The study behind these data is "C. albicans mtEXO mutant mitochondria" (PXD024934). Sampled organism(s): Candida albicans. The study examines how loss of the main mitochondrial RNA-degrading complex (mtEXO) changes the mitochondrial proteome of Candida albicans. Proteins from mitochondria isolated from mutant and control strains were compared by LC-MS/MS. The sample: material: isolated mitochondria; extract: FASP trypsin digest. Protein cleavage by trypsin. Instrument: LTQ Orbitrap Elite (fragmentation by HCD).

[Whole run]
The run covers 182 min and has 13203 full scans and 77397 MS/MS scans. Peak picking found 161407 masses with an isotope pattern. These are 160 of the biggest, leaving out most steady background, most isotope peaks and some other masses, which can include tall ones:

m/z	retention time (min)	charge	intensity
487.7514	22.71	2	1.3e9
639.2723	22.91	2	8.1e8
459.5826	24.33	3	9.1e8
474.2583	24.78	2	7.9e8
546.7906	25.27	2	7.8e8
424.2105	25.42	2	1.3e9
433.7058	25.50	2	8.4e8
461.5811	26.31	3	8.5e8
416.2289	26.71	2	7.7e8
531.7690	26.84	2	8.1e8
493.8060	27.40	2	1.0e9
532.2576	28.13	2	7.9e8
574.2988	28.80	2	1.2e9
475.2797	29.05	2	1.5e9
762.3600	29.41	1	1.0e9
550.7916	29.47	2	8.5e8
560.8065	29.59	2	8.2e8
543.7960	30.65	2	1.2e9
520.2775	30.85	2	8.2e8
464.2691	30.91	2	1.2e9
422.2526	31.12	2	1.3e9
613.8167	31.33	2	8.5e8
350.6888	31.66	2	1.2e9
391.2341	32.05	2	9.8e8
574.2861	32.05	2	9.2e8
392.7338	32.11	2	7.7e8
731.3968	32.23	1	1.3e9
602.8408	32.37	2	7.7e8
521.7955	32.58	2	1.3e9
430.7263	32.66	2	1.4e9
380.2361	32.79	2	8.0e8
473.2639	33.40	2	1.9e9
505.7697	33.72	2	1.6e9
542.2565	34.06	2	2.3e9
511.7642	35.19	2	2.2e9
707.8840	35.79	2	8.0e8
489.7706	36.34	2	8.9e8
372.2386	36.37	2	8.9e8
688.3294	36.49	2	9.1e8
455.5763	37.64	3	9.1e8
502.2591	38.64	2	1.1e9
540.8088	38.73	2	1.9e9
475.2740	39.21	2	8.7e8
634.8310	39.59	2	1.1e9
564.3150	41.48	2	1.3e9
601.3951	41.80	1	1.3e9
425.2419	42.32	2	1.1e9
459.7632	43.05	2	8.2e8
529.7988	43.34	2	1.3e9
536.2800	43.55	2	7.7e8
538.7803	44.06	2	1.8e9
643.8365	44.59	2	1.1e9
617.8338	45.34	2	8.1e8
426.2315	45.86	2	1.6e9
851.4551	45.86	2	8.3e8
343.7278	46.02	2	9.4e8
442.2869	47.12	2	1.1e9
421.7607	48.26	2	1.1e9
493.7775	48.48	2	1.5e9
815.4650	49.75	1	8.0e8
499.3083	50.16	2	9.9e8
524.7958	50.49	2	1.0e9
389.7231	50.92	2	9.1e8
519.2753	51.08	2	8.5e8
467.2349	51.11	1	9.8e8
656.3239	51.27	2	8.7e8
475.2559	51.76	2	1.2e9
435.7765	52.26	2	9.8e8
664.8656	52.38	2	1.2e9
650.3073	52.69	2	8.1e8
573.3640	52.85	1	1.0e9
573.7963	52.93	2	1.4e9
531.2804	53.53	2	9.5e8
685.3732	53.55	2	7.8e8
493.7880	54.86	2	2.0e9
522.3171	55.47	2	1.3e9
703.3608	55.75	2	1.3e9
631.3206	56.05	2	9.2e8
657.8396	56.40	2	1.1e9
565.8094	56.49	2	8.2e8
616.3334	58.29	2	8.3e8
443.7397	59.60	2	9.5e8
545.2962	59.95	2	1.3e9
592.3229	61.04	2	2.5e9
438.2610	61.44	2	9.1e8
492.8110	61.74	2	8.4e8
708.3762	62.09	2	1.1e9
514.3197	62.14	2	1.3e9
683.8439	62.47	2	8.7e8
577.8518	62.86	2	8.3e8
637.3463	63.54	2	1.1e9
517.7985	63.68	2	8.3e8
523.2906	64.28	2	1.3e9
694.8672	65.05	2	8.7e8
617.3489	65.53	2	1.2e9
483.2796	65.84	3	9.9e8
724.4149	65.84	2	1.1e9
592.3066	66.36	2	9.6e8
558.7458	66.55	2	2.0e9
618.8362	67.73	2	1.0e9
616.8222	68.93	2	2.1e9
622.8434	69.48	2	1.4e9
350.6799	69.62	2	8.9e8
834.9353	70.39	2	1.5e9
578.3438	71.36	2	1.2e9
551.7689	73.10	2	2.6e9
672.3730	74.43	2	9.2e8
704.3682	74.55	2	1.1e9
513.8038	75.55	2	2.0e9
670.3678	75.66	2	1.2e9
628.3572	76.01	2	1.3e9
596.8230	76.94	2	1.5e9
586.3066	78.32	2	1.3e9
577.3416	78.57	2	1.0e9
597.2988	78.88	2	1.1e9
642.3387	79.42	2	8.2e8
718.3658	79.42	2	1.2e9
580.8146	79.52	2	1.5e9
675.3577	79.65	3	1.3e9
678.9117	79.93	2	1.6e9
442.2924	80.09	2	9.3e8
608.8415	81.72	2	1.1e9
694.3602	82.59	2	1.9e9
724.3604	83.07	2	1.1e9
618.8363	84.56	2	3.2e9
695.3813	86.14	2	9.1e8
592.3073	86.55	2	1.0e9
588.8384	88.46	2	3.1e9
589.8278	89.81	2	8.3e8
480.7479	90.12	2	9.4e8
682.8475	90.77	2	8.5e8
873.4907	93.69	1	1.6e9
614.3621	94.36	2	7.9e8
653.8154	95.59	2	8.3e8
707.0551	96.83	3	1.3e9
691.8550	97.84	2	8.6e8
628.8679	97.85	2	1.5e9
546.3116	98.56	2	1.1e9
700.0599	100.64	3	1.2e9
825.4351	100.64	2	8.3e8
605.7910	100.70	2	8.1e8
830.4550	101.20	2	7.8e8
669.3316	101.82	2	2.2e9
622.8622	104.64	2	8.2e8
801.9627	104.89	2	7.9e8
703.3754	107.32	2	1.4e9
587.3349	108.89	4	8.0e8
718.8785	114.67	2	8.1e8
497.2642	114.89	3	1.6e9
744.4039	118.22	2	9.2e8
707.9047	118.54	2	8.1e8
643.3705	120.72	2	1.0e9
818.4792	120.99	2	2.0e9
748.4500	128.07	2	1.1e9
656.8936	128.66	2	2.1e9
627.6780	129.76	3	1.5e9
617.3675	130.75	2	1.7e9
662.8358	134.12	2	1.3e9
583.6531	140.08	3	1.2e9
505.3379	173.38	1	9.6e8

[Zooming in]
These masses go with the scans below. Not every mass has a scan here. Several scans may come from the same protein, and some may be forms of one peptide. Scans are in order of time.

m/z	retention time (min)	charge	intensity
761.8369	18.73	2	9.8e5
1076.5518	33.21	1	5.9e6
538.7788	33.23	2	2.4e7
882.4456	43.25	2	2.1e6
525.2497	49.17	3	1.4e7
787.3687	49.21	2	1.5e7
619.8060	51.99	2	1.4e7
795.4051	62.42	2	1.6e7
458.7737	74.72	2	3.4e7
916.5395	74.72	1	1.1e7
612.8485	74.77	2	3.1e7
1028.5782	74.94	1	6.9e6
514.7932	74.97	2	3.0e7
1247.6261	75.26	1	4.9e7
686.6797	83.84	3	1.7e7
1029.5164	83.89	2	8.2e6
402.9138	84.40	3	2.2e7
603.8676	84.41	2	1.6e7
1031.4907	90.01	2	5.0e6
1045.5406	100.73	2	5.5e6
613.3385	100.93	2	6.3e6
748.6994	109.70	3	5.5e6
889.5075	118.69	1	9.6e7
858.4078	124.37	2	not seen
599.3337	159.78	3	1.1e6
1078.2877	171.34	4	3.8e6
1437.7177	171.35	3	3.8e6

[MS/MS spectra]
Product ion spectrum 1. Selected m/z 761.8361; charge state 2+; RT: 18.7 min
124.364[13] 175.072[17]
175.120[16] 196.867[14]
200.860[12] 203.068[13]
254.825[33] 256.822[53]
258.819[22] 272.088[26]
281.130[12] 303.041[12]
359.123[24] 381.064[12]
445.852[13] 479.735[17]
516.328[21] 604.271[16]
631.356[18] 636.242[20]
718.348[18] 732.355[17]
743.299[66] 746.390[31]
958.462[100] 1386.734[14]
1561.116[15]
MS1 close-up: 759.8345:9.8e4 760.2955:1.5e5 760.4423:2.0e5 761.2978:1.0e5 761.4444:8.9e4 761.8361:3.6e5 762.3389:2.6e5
Hits: unassigned

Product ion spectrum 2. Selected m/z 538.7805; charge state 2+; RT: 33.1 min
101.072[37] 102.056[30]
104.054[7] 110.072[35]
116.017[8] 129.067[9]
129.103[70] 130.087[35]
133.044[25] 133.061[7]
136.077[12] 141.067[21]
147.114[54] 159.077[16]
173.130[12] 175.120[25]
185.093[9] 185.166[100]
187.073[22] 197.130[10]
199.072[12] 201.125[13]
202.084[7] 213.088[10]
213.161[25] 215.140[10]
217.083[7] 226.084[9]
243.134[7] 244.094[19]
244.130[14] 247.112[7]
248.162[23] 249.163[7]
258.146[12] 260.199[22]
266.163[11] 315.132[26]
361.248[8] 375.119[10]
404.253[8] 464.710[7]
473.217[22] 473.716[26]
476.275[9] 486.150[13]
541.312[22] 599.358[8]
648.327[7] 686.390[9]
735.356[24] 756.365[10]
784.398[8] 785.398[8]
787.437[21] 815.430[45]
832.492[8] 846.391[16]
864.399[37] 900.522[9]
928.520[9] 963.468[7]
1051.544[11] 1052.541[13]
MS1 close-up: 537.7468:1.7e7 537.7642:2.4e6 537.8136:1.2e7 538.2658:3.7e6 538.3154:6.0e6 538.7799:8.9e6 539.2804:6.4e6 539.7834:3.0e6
Hits:
1. LVESGDDITK (near certain, 99%)
Matched peaks: 185.166 [a2] | 129.103 [y1-H2O] | 147.114 [y1] | 864.399 [y8] | 130.087 [y1-NH3] | 102.056 [imm(E)] | 213.161 [b2] | 735.356 [y7] | 248.162 [y2] | 846.391 [y8-H2O] | 375.119 [int(SGDD)] | 476.275 [y4] | 361.248 [y3] | 648.327 [y6] | 963.468 [y9]
Apparently also in the isolation window: RIETVSELK (2+, m/z 537.81): 260.199 [y2] | 599.358 [b5] | 686.390 [b6] | 815.430 [b7] | 928.520 [b8]

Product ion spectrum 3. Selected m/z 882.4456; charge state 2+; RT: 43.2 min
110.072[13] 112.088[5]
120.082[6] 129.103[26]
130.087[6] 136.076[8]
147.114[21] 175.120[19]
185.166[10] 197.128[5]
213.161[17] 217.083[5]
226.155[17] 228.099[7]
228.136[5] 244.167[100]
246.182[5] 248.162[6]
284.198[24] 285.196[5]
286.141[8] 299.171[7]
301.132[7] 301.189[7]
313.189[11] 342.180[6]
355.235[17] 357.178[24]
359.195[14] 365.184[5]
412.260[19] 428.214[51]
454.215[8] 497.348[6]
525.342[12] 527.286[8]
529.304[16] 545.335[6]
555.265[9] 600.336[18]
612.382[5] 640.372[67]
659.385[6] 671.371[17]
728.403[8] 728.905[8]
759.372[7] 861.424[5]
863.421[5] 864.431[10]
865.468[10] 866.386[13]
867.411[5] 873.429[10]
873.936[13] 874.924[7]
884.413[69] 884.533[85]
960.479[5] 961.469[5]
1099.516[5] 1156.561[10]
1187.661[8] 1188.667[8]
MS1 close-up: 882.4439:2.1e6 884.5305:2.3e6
Hits:
1. SSAFTLGSKPENNEGPK picked at isotope +1 (likely, 80%)
2. none of these (long shot, 20%)
Matched peaks: 244.167 [y2] | 884.413 [y8] | 129.103 [y1-H2O] | 147.114 [y1] | 226.155 [y2-H2O] | 359.195 [int(TLGS)] | 866.386 [y8-H2O] | 873.936 [prec-NH3++ iso1] | 313.189 [int(SKP)] | 873.429 [prec-NH3++] | 1156.561 [y11] | 301.189 [y3] | 759.372 [y14++] | 228.099 [b3-H2O] | 130.087 [y1-NH3] | 120.082 [imm(F)] | 1099.516 [y10]

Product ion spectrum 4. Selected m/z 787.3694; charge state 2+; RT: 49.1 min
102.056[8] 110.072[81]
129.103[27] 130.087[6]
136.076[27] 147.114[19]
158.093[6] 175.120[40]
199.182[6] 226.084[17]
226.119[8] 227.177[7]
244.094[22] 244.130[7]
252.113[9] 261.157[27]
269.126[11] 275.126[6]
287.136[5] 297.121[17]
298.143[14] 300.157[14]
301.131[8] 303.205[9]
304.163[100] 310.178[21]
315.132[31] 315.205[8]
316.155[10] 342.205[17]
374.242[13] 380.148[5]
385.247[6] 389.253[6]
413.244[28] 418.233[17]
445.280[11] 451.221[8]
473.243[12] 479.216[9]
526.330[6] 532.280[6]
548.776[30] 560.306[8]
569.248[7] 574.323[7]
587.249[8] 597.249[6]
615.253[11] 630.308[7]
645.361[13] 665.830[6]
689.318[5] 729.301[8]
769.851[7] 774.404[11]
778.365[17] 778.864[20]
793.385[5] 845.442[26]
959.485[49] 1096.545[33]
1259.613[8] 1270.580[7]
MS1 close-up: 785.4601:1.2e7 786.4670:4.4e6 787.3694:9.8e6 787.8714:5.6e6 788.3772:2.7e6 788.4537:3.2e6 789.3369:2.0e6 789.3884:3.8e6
Hits:
1. ENAYHNAELLDER (near certain, 99%)
Matched peaks: 304.163 [y2] | 110.072 [imm(H)] | 959.485 [y8] | 175.120 [y1] | 1096.545 [y9] | 315.132 [b3] | 548.776 [y9++] | 136.076 [imm(Y)] | 845.442 [y7] | 244.094 [b2] | 778.864 [prec-NH3++] | 342.205 [int(LLD)] | 778.365 [prec-H2O++] | 297.121 [b3-H2O] | 226.084 [b2-H2O] | 645.361 [y5] | 615.253 [b5] | 774.404 [y6] | 252.113 [int(HN)] | 301.131 [int(YH)] | 102.056 [a1] | 1259.613 [y10] | 729.301 [b6] | 227.177 [int(LL)] | 1270.580 [b11] | 630.308 [y10++] | 199.182 [int(LL-CO)] | 158.093 [y1-NH3] | 665.830 [y11++] | 597.249 [b5-H2O] | 532.280 [y4] | 287.136 [a3]

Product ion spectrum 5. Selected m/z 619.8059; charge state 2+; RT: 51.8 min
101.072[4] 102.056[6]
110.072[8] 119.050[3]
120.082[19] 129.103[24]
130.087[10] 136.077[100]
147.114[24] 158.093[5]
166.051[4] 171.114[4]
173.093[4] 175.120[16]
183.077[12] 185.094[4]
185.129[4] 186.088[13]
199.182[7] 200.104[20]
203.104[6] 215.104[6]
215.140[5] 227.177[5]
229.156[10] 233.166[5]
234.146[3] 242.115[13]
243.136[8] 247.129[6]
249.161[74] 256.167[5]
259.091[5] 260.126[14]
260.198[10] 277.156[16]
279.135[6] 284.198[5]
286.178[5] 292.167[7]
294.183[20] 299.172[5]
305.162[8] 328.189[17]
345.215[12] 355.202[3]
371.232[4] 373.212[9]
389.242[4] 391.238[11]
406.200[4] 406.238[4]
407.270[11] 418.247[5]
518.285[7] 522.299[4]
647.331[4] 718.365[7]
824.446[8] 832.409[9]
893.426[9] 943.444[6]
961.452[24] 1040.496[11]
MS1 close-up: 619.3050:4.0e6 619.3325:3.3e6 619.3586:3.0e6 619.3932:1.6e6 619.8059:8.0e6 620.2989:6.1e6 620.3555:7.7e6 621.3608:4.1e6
Hits:
1. YIENAEEELK picked at isotope +1 (near certain, 99%)
Matched peaks: 136.077 [imm(Y)] | 249.161 [a2] | 147.114 [y1] | 129.103 [y1-H2O] | 961.452 [y8] | 277.156 [b2] | 186.088 [int(NA)] | 130.087 [y1-NH3] | 260.198 [y2] | 832.409 [y7] | 243.136 [int(IE)] | 518.285 [y4] | 718.365 [y6] | 102.056 [imm(E)] | 943.444 [y8-H2O] | 215.140 [int(IE-CO)] | 158.093 [int(NA-CO)] | 389.242 [y3] | 406.200 [b3] | 647.331 [y5] | 371.232 [y3-H2O]

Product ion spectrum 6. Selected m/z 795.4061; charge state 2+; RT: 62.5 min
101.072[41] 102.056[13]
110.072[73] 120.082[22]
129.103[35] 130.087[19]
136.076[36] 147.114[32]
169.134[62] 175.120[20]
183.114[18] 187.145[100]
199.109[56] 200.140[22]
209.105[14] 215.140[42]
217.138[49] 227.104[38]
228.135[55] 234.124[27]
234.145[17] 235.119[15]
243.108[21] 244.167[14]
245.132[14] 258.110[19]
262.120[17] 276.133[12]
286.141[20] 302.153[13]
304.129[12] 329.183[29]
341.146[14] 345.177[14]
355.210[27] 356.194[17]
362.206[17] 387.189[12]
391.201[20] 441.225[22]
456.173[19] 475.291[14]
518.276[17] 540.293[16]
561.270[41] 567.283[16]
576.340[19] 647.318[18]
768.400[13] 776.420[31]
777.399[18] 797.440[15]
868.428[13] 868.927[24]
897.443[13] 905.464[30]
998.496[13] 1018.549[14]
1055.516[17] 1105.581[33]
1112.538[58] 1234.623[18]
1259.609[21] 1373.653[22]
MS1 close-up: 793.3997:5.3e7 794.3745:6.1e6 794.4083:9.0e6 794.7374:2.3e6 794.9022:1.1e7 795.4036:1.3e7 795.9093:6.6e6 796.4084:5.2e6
Hits:
1. LNQESLEAETLQSK (near certain, 99%)
Matched peaks: 228.135 [b2] | 101.072 [imm(Q)] | 129.103 [y1-H2O] | 1105.581 [y10] | 147.114 [y1] | 776.420 [y7] | 905.464 [y8] | 200.140 [a2] | 130.087 [y1-NH3] | 576.340 [y5] | 1234.623 [y11] | 234.145 [y2] | 362.206 [y3] | 356.194 [b3] | 1018.549 [y9] | 345.177 [y3-NH3] | 475.291 [y4] | 102.056 [imm(E)]
Apparently also in the isolation window: TINFGGTEEVVHER (2+, m/z 794.40): 175.120 [y1] | 215.140 [b2] | 329.183 [b3] | 441.225 [y3] | 540.293 [y4] | 768.400 [y6] | 897.443 [y7] | 998.496 [y8] | 1055.516 [y9] | 1112.538 [y10] | 1259.609 [y11] | 1373.653 [y12]

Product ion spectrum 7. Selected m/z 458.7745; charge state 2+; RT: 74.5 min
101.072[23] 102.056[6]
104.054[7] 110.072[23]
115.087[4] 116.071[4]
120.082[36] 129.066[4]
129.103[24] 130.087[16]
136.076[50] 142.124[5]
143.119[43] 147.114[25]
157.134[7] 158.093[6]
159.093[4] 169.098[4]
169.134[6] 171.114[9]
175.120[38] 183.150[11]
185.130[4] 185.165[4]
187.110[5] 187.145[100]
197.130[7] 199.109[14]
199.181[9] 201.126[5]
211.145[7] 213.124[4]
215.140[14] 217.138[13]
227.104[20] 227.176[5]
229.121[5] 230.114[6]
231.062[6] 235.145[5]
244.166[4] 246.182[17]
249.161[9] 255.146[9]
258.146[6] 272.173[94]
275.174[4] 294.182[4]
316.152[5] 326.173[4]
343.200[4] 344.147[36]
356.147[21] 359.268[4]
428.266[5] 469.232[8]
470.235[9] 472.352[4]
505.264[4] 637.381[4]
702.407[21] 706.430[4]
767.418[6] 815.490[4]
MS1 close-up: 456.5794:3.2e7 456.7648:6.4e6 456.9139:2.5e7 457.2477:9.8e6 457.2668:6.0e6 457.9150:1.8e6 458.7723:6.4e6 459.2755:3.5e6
Hits:
1. TLDDLIVK (near certain, 99%)
Matched peaks: 187.145 [a2] | 344.147 [int(LDD)] | 147.114 [y1] | 129.103 [y1-H2O] | 702.407 [y6] | 246.182 [y2] | 130.087 [y1-NH3] | 215.140 [b2] | 197.130 [b2-H2O] | 359.268 [y3] | 472.352 [y4] | 815.490 [y7]

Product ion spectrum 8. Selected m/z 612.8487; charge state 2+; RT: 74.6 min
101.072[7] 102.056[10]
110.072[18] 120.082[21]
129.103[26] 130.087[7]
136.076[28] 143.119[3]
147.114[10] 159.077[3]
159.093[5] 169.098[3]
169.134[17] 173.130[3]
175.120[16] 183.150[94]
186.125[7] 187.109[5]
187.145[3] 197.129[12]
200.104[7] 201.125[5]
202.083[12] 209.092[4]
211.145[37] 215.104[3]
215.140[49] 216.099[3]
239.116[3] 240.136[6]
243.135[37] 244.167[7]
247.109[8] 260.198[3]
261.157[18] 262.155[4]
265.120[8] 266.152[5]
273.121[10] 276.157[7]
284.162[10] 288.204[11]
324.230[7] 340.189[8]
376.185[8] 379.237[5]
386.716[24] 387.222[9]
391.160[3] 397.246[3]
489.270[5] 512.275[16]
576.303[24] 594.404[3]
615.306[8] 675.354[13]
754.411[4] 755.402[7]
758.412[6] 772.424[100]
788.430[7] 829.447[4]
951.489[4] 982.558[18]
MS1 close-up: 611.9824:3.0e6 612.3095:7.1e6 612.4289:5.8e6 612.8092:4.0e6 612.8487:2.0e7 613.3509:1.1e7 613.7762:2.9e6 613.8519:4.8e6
Hits:
1. IEPIPVSIDNK (near certain, 99%)
Matched peaks: 772.424 [y7] | 215.140 [a2] | 243.135 [b2] | 129.103 [y1-H2O] | 576.303 [y5] | 386.716 [y7++] | 261.157 [y2] | 982.558 [y9] | 512.275 [int(PVSID)] | 102.056 [imm(E)] | 147.114 [y1] | 284.162 [int(PVS)] | 340.189 [b3] | 376.185 [y3] | 755.402 [y7-NH3] | 130.087 [y1-NH3] | 266.152 [int(PVS-H2O)] | 489.270 [y4] | 754.411 [y7-H2O] | 397.246 [int(IPVS)]

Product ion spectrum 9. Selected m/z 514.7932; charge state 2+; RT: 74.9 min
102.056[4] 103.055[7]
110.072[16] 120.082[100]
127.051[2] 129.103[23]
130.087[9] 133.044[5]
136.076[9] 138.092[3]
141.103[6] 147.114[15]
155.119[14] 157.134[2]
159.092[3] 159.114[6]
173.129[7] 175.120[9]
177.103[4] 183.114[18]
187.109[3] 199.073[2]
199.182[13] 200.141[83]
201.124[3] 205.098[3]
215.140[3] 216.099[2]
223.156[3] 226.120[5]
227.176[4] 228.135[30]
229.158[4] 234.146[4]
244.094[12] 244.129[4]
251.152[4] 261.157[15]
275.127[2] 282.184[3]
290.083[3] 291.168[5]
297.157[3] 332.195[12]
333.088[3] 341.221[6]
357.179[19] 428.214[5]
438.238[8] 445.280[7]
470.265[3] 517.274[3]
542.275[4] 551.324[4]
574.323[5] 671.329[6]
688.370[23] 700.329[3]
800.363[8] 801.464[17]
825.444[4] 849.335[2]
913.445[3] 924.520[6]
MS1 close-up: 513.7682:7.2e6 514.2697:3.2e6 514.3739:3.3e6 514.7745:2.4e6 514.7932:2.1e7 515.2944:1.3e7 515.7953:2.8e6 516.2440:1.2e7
Hits:
1. NLINELANK (near certain, 99%)
Matched peaks: 200.141 [a2] | 228.135 [b2] | 129.103 [y1-H2O] | 688.370 [y6] | 357.179 [int(INE)] | 261.157 [y2] | 147.114 [y1] | 332.195 [y3] | 130.087 [y1-NH3] | 438.238 [b4-NH3] | 445.280 [y4] | 341.221 [b3] | 428.214 [int(NELA)] | 574.323 [y5] | 102.056 [imm(E)] | 244.129 [y2-NH3] | 470.265 [int(LINE)]

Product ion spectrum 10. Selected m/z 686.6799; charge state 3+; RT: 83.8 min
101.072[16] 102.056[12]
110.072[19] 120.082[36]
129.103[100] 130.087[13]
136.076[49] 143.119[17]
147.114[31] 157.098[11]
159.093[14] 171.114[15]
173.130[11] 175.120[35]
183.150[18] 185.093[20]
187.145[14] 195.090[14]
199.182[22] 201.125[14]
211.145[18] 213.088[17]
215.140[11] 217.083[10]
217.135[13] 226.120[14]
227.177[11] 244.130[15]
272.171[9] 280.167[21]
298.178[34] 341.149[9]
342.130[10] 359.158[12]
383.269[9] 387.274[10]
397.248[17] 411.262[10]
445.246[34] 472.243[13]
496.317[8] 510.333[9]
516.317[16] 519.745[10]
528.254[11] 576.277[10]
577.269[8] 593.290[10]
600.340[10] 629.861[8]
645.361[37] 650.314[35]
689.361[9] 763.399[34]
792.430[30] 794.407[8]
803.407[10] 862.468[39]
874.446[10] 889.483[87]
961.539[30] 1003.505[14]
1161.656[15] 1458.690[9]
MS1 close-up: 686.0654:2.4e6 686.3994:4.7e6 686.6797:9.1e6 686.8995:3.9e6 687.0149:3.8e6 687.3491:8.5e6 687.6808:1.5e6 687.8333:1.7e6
Hits:
1. KDDIKPDENNPFEEIVR (near certain, 99%)
Matched peaks: 889.483 [y7] | 645.361 [y5] | 120.082 [imm(F)] | 175.120 [y1] | 445.246 [y7++] | 792.430 [y6] | 516.317 [y4] | 244.130 [b2] | 226.120 [b2-H2O] | 472.243 [b4] | 359.158 [b3] | 102.056 [imm(E)] | 528.254 [b9++] | 576.277 [b10-H2O++] | 387.274 [y3] | 600.340 [b5] | 519.745 [b9-NH3++] | 342.130 [b3-NH3] | 341.149 [b3-H2O] | 1458.690 [y12] | 794.407 [b7-H2O]
Apparently also in the isolation window: LPSIVVIGSQSSGK (2+, m/z 686.40): 147.114 [y1] | 211.145 [b2] | 298.178 [b3] | 411.262 [b4] | 510.333 [b5] | 593.290 [y6] | 650.314 [y7] | 763.399 [y8] | 862.468 [y9] | 961.539 [y10] | 1161.656 [y12]

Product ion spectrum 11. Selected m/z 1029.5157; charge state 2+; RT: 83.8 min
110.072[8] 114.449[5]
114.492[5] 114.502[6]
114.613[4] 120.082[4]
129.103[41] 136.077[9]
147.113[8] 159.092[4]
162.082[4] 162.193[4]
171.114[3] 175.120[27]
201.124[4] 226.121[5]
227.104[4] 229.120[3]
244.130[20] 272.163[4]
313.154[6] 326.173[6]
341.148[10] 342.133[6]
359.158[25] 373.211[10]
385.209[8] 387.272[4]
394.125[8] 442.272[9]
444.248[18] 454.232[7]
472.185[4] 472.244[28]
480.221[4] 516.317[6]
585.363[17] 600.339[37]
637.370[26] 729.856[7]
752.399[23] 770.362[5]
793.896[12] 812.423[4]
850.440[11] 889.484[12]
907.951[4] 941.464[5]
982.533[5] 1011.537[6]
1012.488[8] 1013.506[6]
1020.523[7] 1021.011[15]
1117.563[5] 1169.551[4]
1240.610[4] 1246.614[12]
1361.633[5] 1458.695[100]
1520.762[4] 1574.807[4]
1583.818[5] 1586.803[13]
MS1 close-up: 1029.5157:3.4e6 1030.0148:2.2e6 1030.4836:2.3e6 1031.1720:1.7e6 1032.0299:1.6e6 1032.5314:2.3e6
The same neutral mass as scan 10, in a different charge state and at about the same time. The peaks in common include that scan's b3, b4, b5, y1, y3, y4, y7 and y12.
Hits:
1. KDDIKPDENNPFEEIVR (near certain, 99%)
Matched peaks: 1458.695 [y12] | 600.339 [b5] | 472.244 [b4] | 175.120 [y1] | 359.158 [b3] | 244.130 [b2] | 444.248 [a4] | 1021.011 [prec-NH3++] | 1586.803 [y13] | 889.484 [y7] | 793.896 [y13++] | 1246.614 [y10] | 850.440 [y14++] | 341.148 [b3-H2O] | 454.232 [b4-H2O] | 729.856 [y12++] | 1020.523 [prec-H2O++] | 342.133 [b3-NH3] | 516.317 [y4] | 226.121 [b2-H2O] | 1361.633 [y11] | 941.464 [b8] | 1117.563 [y9] | 812.423 [b7] | 907.951 [y15++] | 120.082 [imm(F)] | 387.272 [y3] | 1169.551 [b10] | 201.124 [int(DI-CO)] | 227.104 [b2-NH3] | 229.120 [int(DI)]

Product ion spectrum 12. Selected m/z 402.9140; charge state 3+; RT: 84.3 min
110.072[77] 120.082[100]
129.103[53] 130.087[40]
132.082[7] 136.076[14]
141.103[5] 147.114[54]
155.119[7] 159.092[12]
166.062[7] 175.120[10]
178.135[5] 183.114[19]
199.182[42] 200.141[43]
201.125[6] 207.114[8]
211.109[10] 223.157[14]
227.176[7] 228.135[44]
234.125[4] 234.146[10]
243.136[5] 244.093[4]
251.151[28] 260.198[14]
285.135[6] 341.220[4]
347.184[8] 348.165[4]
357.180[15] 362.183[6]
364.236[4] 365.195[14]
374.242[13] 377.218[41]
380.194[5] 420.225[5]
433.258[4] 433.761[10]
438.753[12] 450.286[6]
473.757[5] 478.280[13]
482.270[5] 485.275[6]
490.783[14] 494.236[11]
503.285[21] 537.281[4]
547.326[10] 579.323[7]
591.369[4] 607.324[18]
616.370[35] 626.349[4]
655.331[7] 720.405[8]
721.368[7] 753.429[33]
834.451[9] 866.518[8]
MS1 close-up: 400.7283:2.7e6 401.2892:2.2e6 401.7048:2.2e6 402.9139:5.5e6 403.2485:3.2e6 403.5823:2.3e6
Hits:
1. LLNLHLENLK (near certain, 99%)
Matched peaks: 110.072 [imm(H)] | 147.114 [y1] | 129.103 [y1-H2O] | 228.135 [int(LN)] | 200.141 [int(LN-CO)] | 199.182 [a2] | 377.218 [y6++] | 130.087 [y1-NH3] | 616.370 [y5] | 753.429 [y6] | 251.151 [int(LH)] | 503.285 [y4] | 357.180 [int(LEN)] | 365.195 [int(NLH)] | 260.198 [y2] | 223.157 [int(LH-CO)] | 490.783 [y8++] | 478.280 [int(LNLH)] | 374.242 [y3] | 494.236 [int(HLEN)] | 547.326 [y9++] | 433.761 [y7++] | 866.518 [y7] | 227.176 [b2] | 485.275 [y4-H2O] | 362.183 [int(HLE-H2O)] | 482.270 [y8-NH3++] | 380.194 [int(HLE)] | 243.136 [int(LE)] | 341.220 [b3] | 244.093 [int(EN)] | 591.369 [b5] | 364.236 [int(LHL)]

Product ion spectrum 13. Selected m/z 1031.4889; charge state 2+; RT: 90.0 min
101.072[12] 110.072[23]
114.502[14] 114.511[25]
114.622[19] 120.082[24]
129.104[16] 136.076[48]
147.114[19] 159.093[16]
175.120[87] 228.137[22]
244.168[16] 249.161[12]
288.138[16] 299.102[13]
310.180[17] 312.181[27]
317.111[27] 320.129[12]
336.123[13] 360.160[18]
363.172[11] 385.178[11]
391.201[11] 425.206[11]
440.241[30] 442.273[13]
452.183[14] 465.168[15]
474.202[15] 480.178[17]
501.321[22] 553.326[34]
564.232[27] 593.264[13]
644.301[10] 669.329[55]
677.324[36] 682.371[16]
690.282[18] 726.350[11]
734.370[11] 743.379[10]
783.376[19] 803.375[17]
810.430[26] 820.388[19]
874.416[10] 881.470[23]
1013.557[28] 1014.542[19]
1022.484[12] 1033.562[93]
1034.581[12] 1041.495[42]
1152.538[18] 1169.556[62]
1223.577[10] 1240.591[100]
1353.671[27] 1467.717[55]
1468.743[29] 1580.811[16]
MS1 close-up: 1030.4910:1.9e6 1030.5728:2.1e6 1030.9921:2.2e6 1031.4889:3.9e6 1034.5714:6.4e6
Hits:
1. GSGDYLNLAQC(+57.02)AQEIQHR picked at isotope +2 (near certain, 99%)
Matched peaks: 1240.591 [y10] | 175.120 [y1] | 1169.556 [y9] | 1467.717 [y12] | 136.076 [imm(Y)] | 1041.495 [y8] | 553.326 [y4] | 440.241 [y3] | 317.111 [b4] | 1353.671 [y11] | 312.181 [y2] | 810.430 [y6] | 110.072 [imm(H)] | 881.470 [y7] | 228.137 [int(LN)] | 820.388 [b8] | 690.282 [b7-NH3] | 1152.538 [y9-NH3] | 480.178 [b5] | 803.375 [b8-NH3] | 682.371 [y5] | 1580.811 [y13] | 452.183 [a5] | 336.123 [int(GDY)] | 593.264 [b6] | 299.102 [b4-H2O] | 101.072 [imm(Q)] | 734.370 [y12++] | 391.201 [int(YLN)] | 874.416 [b9-NH3] | 1223.577 [y10-NH3]

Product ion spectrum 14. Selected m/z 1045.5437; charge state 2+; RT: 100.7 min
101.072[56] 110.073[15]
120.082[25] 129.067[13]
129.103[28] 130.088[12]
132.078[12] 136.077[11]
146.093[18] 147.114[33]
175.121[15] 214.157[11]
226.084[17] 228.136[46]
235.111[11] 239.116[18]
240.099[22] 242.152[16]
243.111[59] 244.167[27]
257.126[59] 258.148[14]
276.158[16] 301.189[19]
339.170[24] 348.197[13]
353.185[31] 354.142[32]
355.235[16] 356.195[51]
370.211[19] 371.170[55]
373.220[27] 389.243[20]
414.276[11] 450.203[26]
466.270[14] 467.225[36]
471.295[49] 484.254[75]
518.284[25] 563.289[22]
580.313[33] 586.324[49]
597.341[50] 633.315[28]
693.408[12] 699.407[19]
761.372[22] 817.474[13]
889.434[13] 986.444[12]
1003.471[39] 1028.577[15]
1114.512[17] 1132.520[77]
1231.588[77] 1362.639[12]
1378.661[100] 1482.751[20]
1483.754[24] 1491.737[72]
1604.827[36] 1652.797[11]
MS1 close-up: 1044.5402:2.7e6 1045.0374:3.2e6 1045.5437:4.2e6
Hits:
1. INQQLLFVENQQDELEK picked at isotope +2 (near certain, 99%)
Matched peaks: 1378.661 [y11] | 1231.588 [y10] | 1132.520 [y9] | 484.254 [b4] | 1491.737 [y12] | 257.126 [int(QQ)] | 243.111 [int(NQ)] | 101.072 [imm(Q)] | 371.170 [int(NQQ)] | 356.195 [b3] | 597.341 [b5] | 228.136 [b2] | 1003.471 [y8] | 467.225 [b4-NH3] | 1604.827 [y13] | 580.313 [b5-NH3] | 147.114 [y1] | 633.315 [y5] | 129.103 [y1-H2O] | 518.284 [y4] | 120.082 [imm(F)] | 339.170 [b3-NH3] | 761.372 [y6] | 389.243 [y3] | 370.211 [int(QQL)] | 1114.512 [y9-H2O] | 242.152 [int(QL)] | 355.235 [int(QLL)] | 276.158 [y2] | 258.148 [y2-H2O] | 889.434 [y7] | 693.408 [b6-NH3] | 986.444 [y8-NH3] | 130.088 [y1-NH3] | 214.157 [int(QL-CO)]

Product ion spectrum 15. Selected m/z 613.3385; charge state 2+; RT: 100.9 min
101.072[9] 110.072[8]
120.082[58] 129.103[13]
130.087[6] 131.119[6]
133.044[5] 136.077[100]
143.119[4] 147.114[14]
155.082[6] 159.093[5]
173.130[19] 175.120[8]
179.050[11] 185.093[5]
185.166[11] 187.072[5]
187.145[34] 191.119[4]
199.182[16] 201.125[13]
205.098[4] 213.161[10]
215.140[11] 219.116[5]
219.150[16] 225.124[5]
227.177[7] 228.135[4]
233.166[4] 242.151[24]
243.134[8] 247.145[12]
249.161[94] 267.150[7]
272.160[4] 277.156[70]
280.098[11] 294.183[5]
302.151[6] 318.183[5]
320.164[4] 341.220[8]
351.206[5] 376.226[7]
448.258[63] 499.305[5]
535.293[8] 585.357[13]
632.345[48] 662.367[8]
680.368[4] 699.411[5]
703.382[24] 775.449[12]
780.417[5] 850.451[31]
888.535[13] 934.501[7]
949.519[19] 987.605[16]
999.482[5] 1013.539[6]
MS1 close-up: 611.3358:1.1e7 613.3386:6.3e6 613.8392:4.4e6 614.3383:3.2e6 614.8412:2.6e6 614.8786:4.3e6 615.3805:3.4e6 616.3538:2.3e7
Hits:
1. YLVFAPSPGFK (near certain, 99%)
Matched peaks: 136.077 [imm(Y)] | 249.161 [a2] | 277.156 [b2] | 448.258 [y4] | 120.082 [imm(F)] | 632.345 [y6] | 850.451 [y8] | 703.382 [y7] | 949.519 [y9] | 219.150 [int(VF-CO)] | 147.114 [y1] | 129.103 [y1-H2O] | 247.145 [int(VF)] | 185.166 [int(LV-CO)] | 213.161 [int(LV)] | 535.293 [y5] | 376.226 [b3] | 130.087 [y1-NH3] | 302.151 [int(PGF)] | 155.082 [int(PG)] | 351.206 [y3] | 318.183 [int(VFA)] | 294.183 [y2] | 219.116 [int(FA)] | 185.093 [int(PS)] | 205.098 [int(GF)] | 191.119 [int(FA-CO)]

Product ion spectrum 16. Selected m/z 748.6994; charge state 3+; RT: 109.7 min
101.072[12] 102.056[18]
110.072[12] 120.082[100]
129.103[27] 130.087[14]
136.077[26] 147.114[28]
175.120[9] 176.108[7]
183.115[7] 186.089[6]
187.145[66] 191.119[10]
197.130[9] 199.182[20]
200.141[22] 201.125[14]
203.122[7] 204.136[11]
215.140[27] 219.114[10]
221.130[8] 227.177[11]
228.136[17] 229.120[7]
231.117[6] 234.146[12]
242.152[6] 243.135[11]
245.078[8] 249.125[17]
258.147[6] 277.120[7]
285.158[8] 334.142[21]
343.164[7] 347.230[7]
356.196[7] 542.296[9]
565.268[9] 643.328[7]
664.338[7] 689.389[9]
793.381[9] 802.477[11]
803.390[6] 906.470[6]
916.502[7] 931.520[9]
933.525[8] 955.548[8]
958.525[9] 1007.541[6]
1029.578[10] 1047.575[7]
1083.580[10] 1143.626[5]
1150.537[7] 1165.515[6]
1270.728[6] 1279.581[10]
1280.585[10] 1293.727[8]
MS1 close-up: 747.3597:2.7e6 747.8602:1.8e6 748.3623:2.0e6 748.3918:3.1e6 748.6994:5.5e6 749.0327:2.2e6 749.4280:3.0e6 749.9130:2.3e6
Hits:
1. FTNDKSEVDEFELDNIISK picked at isotope +1 (very likely, 90%)
Matched peaks: 120.082 [imm(F)] | 147.114 [y1] | 129.103 [y1-H2O] | 102.056 [imm(E)] | 249.125 [b2] | 130.087 [y1-NH3] | 234.146 [y2] | 802.477 [y7] | 931.520 [y8] | 689.389 [y6] | 221.130 [a2] | 343.164 [int(LDN)] | 347.230 [y3] | 231.117 [b2-H2O] | 1165.515 [b10]

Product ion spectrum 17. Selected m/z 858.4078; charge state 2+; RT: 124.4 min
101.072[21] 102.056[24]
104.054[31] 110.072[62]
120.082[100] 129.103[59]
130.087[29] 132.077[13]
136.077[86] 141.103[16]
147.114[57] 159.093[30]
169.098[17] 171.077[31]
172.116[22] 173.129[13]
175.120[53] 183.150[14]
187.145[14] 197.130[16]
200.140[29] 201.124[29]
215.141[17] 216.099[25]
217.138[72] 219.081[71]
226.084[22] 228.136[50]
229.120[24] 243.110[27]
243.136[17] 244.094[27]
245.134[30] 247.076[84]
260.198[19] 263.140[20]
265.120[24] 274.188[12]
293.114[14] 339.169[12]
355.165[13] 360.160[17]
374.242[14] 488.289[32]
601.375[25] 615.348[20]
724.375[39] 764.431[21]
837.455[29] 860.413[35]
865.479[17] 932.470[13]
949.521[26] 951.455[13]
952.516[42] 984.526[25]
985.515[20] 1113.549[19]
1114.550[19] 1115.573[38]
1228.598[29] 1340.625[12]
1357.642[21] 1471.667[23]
Hits:
1. MLNEDEFLSEYGIR (near certain, 99%)
Matched peaks: 120.082 [imm(F)] | 136.077 [imm(Y)] | 217.138 [a2] | 175.120 [y1] | 724.375 [y6] | 104.054 [imm(M)] | 245.134 [b2] | 837.455 [y7] | 1228.598 [y10] | 984.526 [y8] | 102.056 [imm(E)] | 1357.642 [y11] | 1340.625 [y11-NH3]
Apparently also in the isolation window: DMINQYSTYLNNLK (2+, m/z 858.92): 147.114 [y1] | 247.076 [b2] | 260.198 [y2] | 360.160 [b3] | 374.242 [y3] | 488.289 [y4] | 601.375 [y5] | 952.516 [y8]

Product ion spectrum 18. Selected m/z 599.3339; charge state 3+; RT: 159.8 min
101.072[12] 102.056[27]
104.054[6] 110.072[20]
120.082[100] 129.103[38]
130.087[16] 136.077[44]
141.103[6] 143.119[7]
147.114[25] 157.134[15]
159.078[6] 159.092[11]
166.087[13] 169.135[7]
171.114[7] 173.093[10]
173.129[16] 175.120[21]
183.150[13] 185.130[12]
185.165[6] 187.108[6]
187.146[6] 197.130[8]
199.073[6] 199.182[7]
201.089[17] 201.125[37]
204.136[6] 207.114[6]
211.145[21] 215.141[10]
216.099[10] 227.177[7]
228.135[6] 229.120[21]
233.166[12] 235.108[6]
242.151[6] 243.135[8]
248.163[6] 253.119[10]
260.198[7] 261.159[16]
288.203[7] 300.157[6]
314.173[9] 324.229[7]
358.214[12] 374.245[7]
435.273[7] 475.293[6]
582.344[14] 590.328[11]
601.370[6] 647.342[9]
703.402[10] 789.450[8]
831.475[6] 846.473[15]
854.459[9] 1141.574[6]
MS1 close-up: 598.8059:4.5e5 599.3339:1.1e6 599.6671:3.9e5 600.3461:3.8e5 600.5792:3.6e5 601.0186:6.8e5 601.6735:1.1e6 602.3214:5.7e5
Hits:
1. IAPLFLADTGSQFFLR (very likely, 90%)
Matched peaks: 120.082 [imm(F)] | 175.120 [y1] | 157.134 [a2] | 582.344 [y4] | 185.130 [b2] | 101.072 [imm(Q)] | 358.214 [int(PLF)] | 854.459 [y7] | 374.245 [int(LFL)] | 435.273 [y3] | 288.203 [y2] | 300.157 [int(LAD)] | 1141.574 [y10]

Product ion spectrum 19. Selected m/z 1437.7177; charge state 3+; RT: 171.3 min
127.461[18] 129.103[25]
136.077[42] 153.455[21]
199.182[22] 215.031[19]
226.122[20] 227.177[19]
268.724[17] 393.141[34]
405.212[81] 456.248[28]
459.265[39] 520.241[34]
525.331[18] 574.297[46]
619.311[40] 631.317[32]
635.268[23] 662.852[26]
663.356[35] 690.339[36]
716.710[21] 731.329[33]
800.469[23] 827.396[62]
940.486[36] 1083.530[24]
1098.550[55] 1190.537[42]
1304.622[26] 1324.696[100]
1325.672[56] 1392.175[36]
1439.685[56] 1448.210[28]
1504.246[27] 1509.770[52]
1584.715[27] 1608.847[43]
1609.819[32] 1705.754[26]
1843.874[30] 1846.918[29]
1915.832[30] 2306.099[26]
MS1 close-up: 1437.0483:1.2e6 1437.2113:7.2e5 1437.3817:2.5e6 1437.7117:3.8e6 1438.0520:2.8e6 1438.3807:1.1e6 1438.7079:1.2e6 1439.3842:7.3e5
Hits:
1. ILDNYEQQADILLNNMELNNNEVVNAPSSLIHAVDGSNK picked at isotope +2 (toss-up, 40%)
2. ILDNYEQQADILLN(+0.98)NMELNNNEVVNAPSSLIHAVDGSNK picked at isotope +1 (long shot, 10%)
3. ILDNYEQQADILLNNMELNNN(+0.98)EVVNAPSSLIHAVDGSNK picked at isotope +1 (long shot, 10%)
4. ILDNYEQQADILLNNMELNN(+0.98)NEVVNAPSSLIHAVDGSNK picked at isotope +1 (long shot, 10%)
5. none of these (long shot, 30%)
The 1 Da shift has two readings: isotope or deamidation.
Matched peaks for the leading candidate: 1324.696 [y13] | 405.212 [y4] | 827.396 [y8] | 1509.770 [y15] | 1608.847 [y16] | 136.077 [imm(Y)] | 1190.537 [b10] | 619.311 [b5] | 690.339 [y7] | 940.486 [y9] | 663.356 [y13++ iso1] | 393.141 [int(DNY)] | 520.241 [y5] | 731.329 [b6-NH3] | 456.248 [b4] | 662.852 [y13++] | 129.103 [y1-H2O] | 199.182 [a2] | 227.177 [b2]

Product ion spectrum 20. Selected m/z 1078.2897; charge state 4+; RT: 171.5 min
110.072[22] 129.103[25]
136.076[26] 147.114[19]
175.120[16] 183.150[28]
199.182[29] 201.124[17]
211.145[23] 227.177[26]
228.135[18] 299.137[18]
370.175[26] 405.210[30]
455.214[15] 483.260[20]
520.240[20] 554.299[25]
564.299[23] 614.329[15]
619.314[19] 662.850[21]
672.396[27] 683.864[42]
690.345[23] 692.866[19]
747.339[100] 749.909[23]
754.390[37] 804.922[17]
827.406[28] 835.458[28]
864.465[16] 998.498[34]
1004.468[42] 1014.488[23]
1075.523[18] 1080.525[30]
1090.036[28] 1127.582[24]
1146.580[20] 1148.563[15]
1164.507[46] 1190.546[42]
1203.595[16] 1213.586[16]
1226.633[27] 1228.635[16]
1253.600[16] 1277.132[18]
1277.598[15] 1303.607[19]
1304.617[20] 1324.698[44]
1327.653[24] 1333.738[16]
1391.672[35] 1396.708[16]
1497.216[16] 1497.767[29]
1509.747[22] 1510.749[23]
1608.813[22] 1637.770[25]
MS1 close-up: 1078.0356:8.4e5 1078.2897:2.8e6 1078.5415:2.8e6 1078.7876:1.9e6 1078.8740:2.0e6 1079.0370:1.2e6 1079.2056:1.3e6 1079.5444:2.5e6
Hits:
1. ILDNYEQQADILLNNMELNNNEVVNAPSSLIHAVDGSNK picked at isotope +1 (likely, 80%)
2. none of these (long shot, 20%)
Matched peaks: 1324.698 [y13] | 1190.546 [b10] | 1004.468 [b8] | 405.210 [y4] | 199.182 [a2] | 827.406 [y8] | 1090.036 [y21++] | 370.175 [int(NAPS)] | 227.177 [b2] | 136.076 [imm(Y)] | 129.103 [y1-H2O] | 690.345 [y7] | 1510.749 [y15 iso1] | 1509.747 [y15] | 110.072 [imm(H)] | 1608.813 [y16] | 662.850 [y13++] | 1146.580 [y22++] | 1304.617 [b11 iso1] | 520.240 [y5] | 619.314 [b5] | 147.114 [y1] | 1303.607 [b11] | 1075.523 [b9] | 804.922 [y16++] | 614.329 [y12++]

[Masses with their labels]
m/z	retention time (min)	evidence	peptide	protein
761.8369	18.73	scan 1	unknown	-
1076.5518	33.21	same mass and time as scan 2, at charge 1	LVESGDDITK	NSP1
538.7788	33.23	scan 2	LVESGDDITK	NSP1
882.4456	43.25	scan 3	SSAFTLGSKPENNEGPK picked at isotope +1 (uncertain)	NSP1, if the peptide is right
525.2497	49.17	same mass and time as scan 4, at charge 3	ENAYHNAELLDER	NSP1
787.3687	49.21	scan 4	ENAYHNAELLDER	NSP1
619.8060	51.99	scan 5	YIENAEEELK picked at isotope +1	NSP1
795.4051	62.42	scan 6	LNQESLEAETLQSK	NSP1
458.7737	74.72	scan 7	TLDDLIVK	NSP1
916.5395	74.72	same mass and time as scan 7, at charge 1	TLDDLIVK	NSP1
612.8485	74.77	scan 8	IEPIPVSIDNK	NSP1
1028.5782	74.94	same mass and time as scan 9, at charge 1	NLINELANK	NSP1
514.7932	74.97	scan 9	NLINELANK	NSP1
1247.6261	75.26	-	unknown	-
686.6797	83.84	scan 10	KDDIKPDENNPFEEIVR	NSP1
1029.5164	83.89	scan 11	KDDIKPDENNPFEEIVR	NSP1
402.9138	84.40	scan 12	LLNLHLENLK	NSP1
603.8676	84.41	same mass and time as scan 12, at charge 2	LLNLHLENLK	NSP1
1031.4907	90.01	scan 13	GSGDYLNLAQC(+57.02)AQEIQHR picked at isotope +2	Mannosyl-oligosaccharide glucosidase (Q5AED0)
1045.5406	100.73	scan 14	INQQLLFVENQQDELEK picked at isotope +2	NSP1
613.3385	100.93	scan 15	YLVFAPSPGFK	Mannosyl-oligosaccharide glucosidase (Q5AED0)
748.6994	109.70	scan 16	FTNDKSEVDEFELDNIISK picked at isotope +1	Mannosyl-oligosaccharide glucosidase (Q5AED0)
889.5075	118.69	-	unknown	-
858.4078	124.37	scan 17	MLNEDEFLSEYGIR	Mannosyl-oligosaccharide glucosidase (Q5AED0)
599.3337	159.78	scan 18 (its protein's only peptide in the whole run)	IAPLFLADTGSQFFLR	DUF676 domain-containing protein (A0A1D8PH95) (rests on one peptide)
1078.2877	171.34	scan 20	ILDNYEQQADILLNNMELNNNEVVNAPSSLIHAVDGSNK picked at isotope +1 (uncertain)	NSP1, if the peptide is right
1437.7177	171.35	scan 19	ILDNYEQQADILLNNMELNNNEVVNAPSSLIHAVDGSNK picked at isotope +2 (only a guess)	NSP1, if the peptide is right

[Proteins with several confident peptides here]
- Scans 2, 4, 5, 6, 7, 8, 9, 10, 11, 12 and 14: 10 peptides of Nucleoporin NSP1 (NSP1, A0A1D8PGV7). These scans cover residues 456-474, 500-540, 613-625, 650-658 and 668-704 of its 718 residues. Scans 3, 19 and 20 may belong here too.
- Scans 13, 15, 16 and 17: 4 peptides of Mannosyl-oligosaccharide glucosidase (CAALFM_C303410CA, Q5AED0). These scans cover residues 243-253, 331-349, 726-739 and 813-830 of its 1047 residues.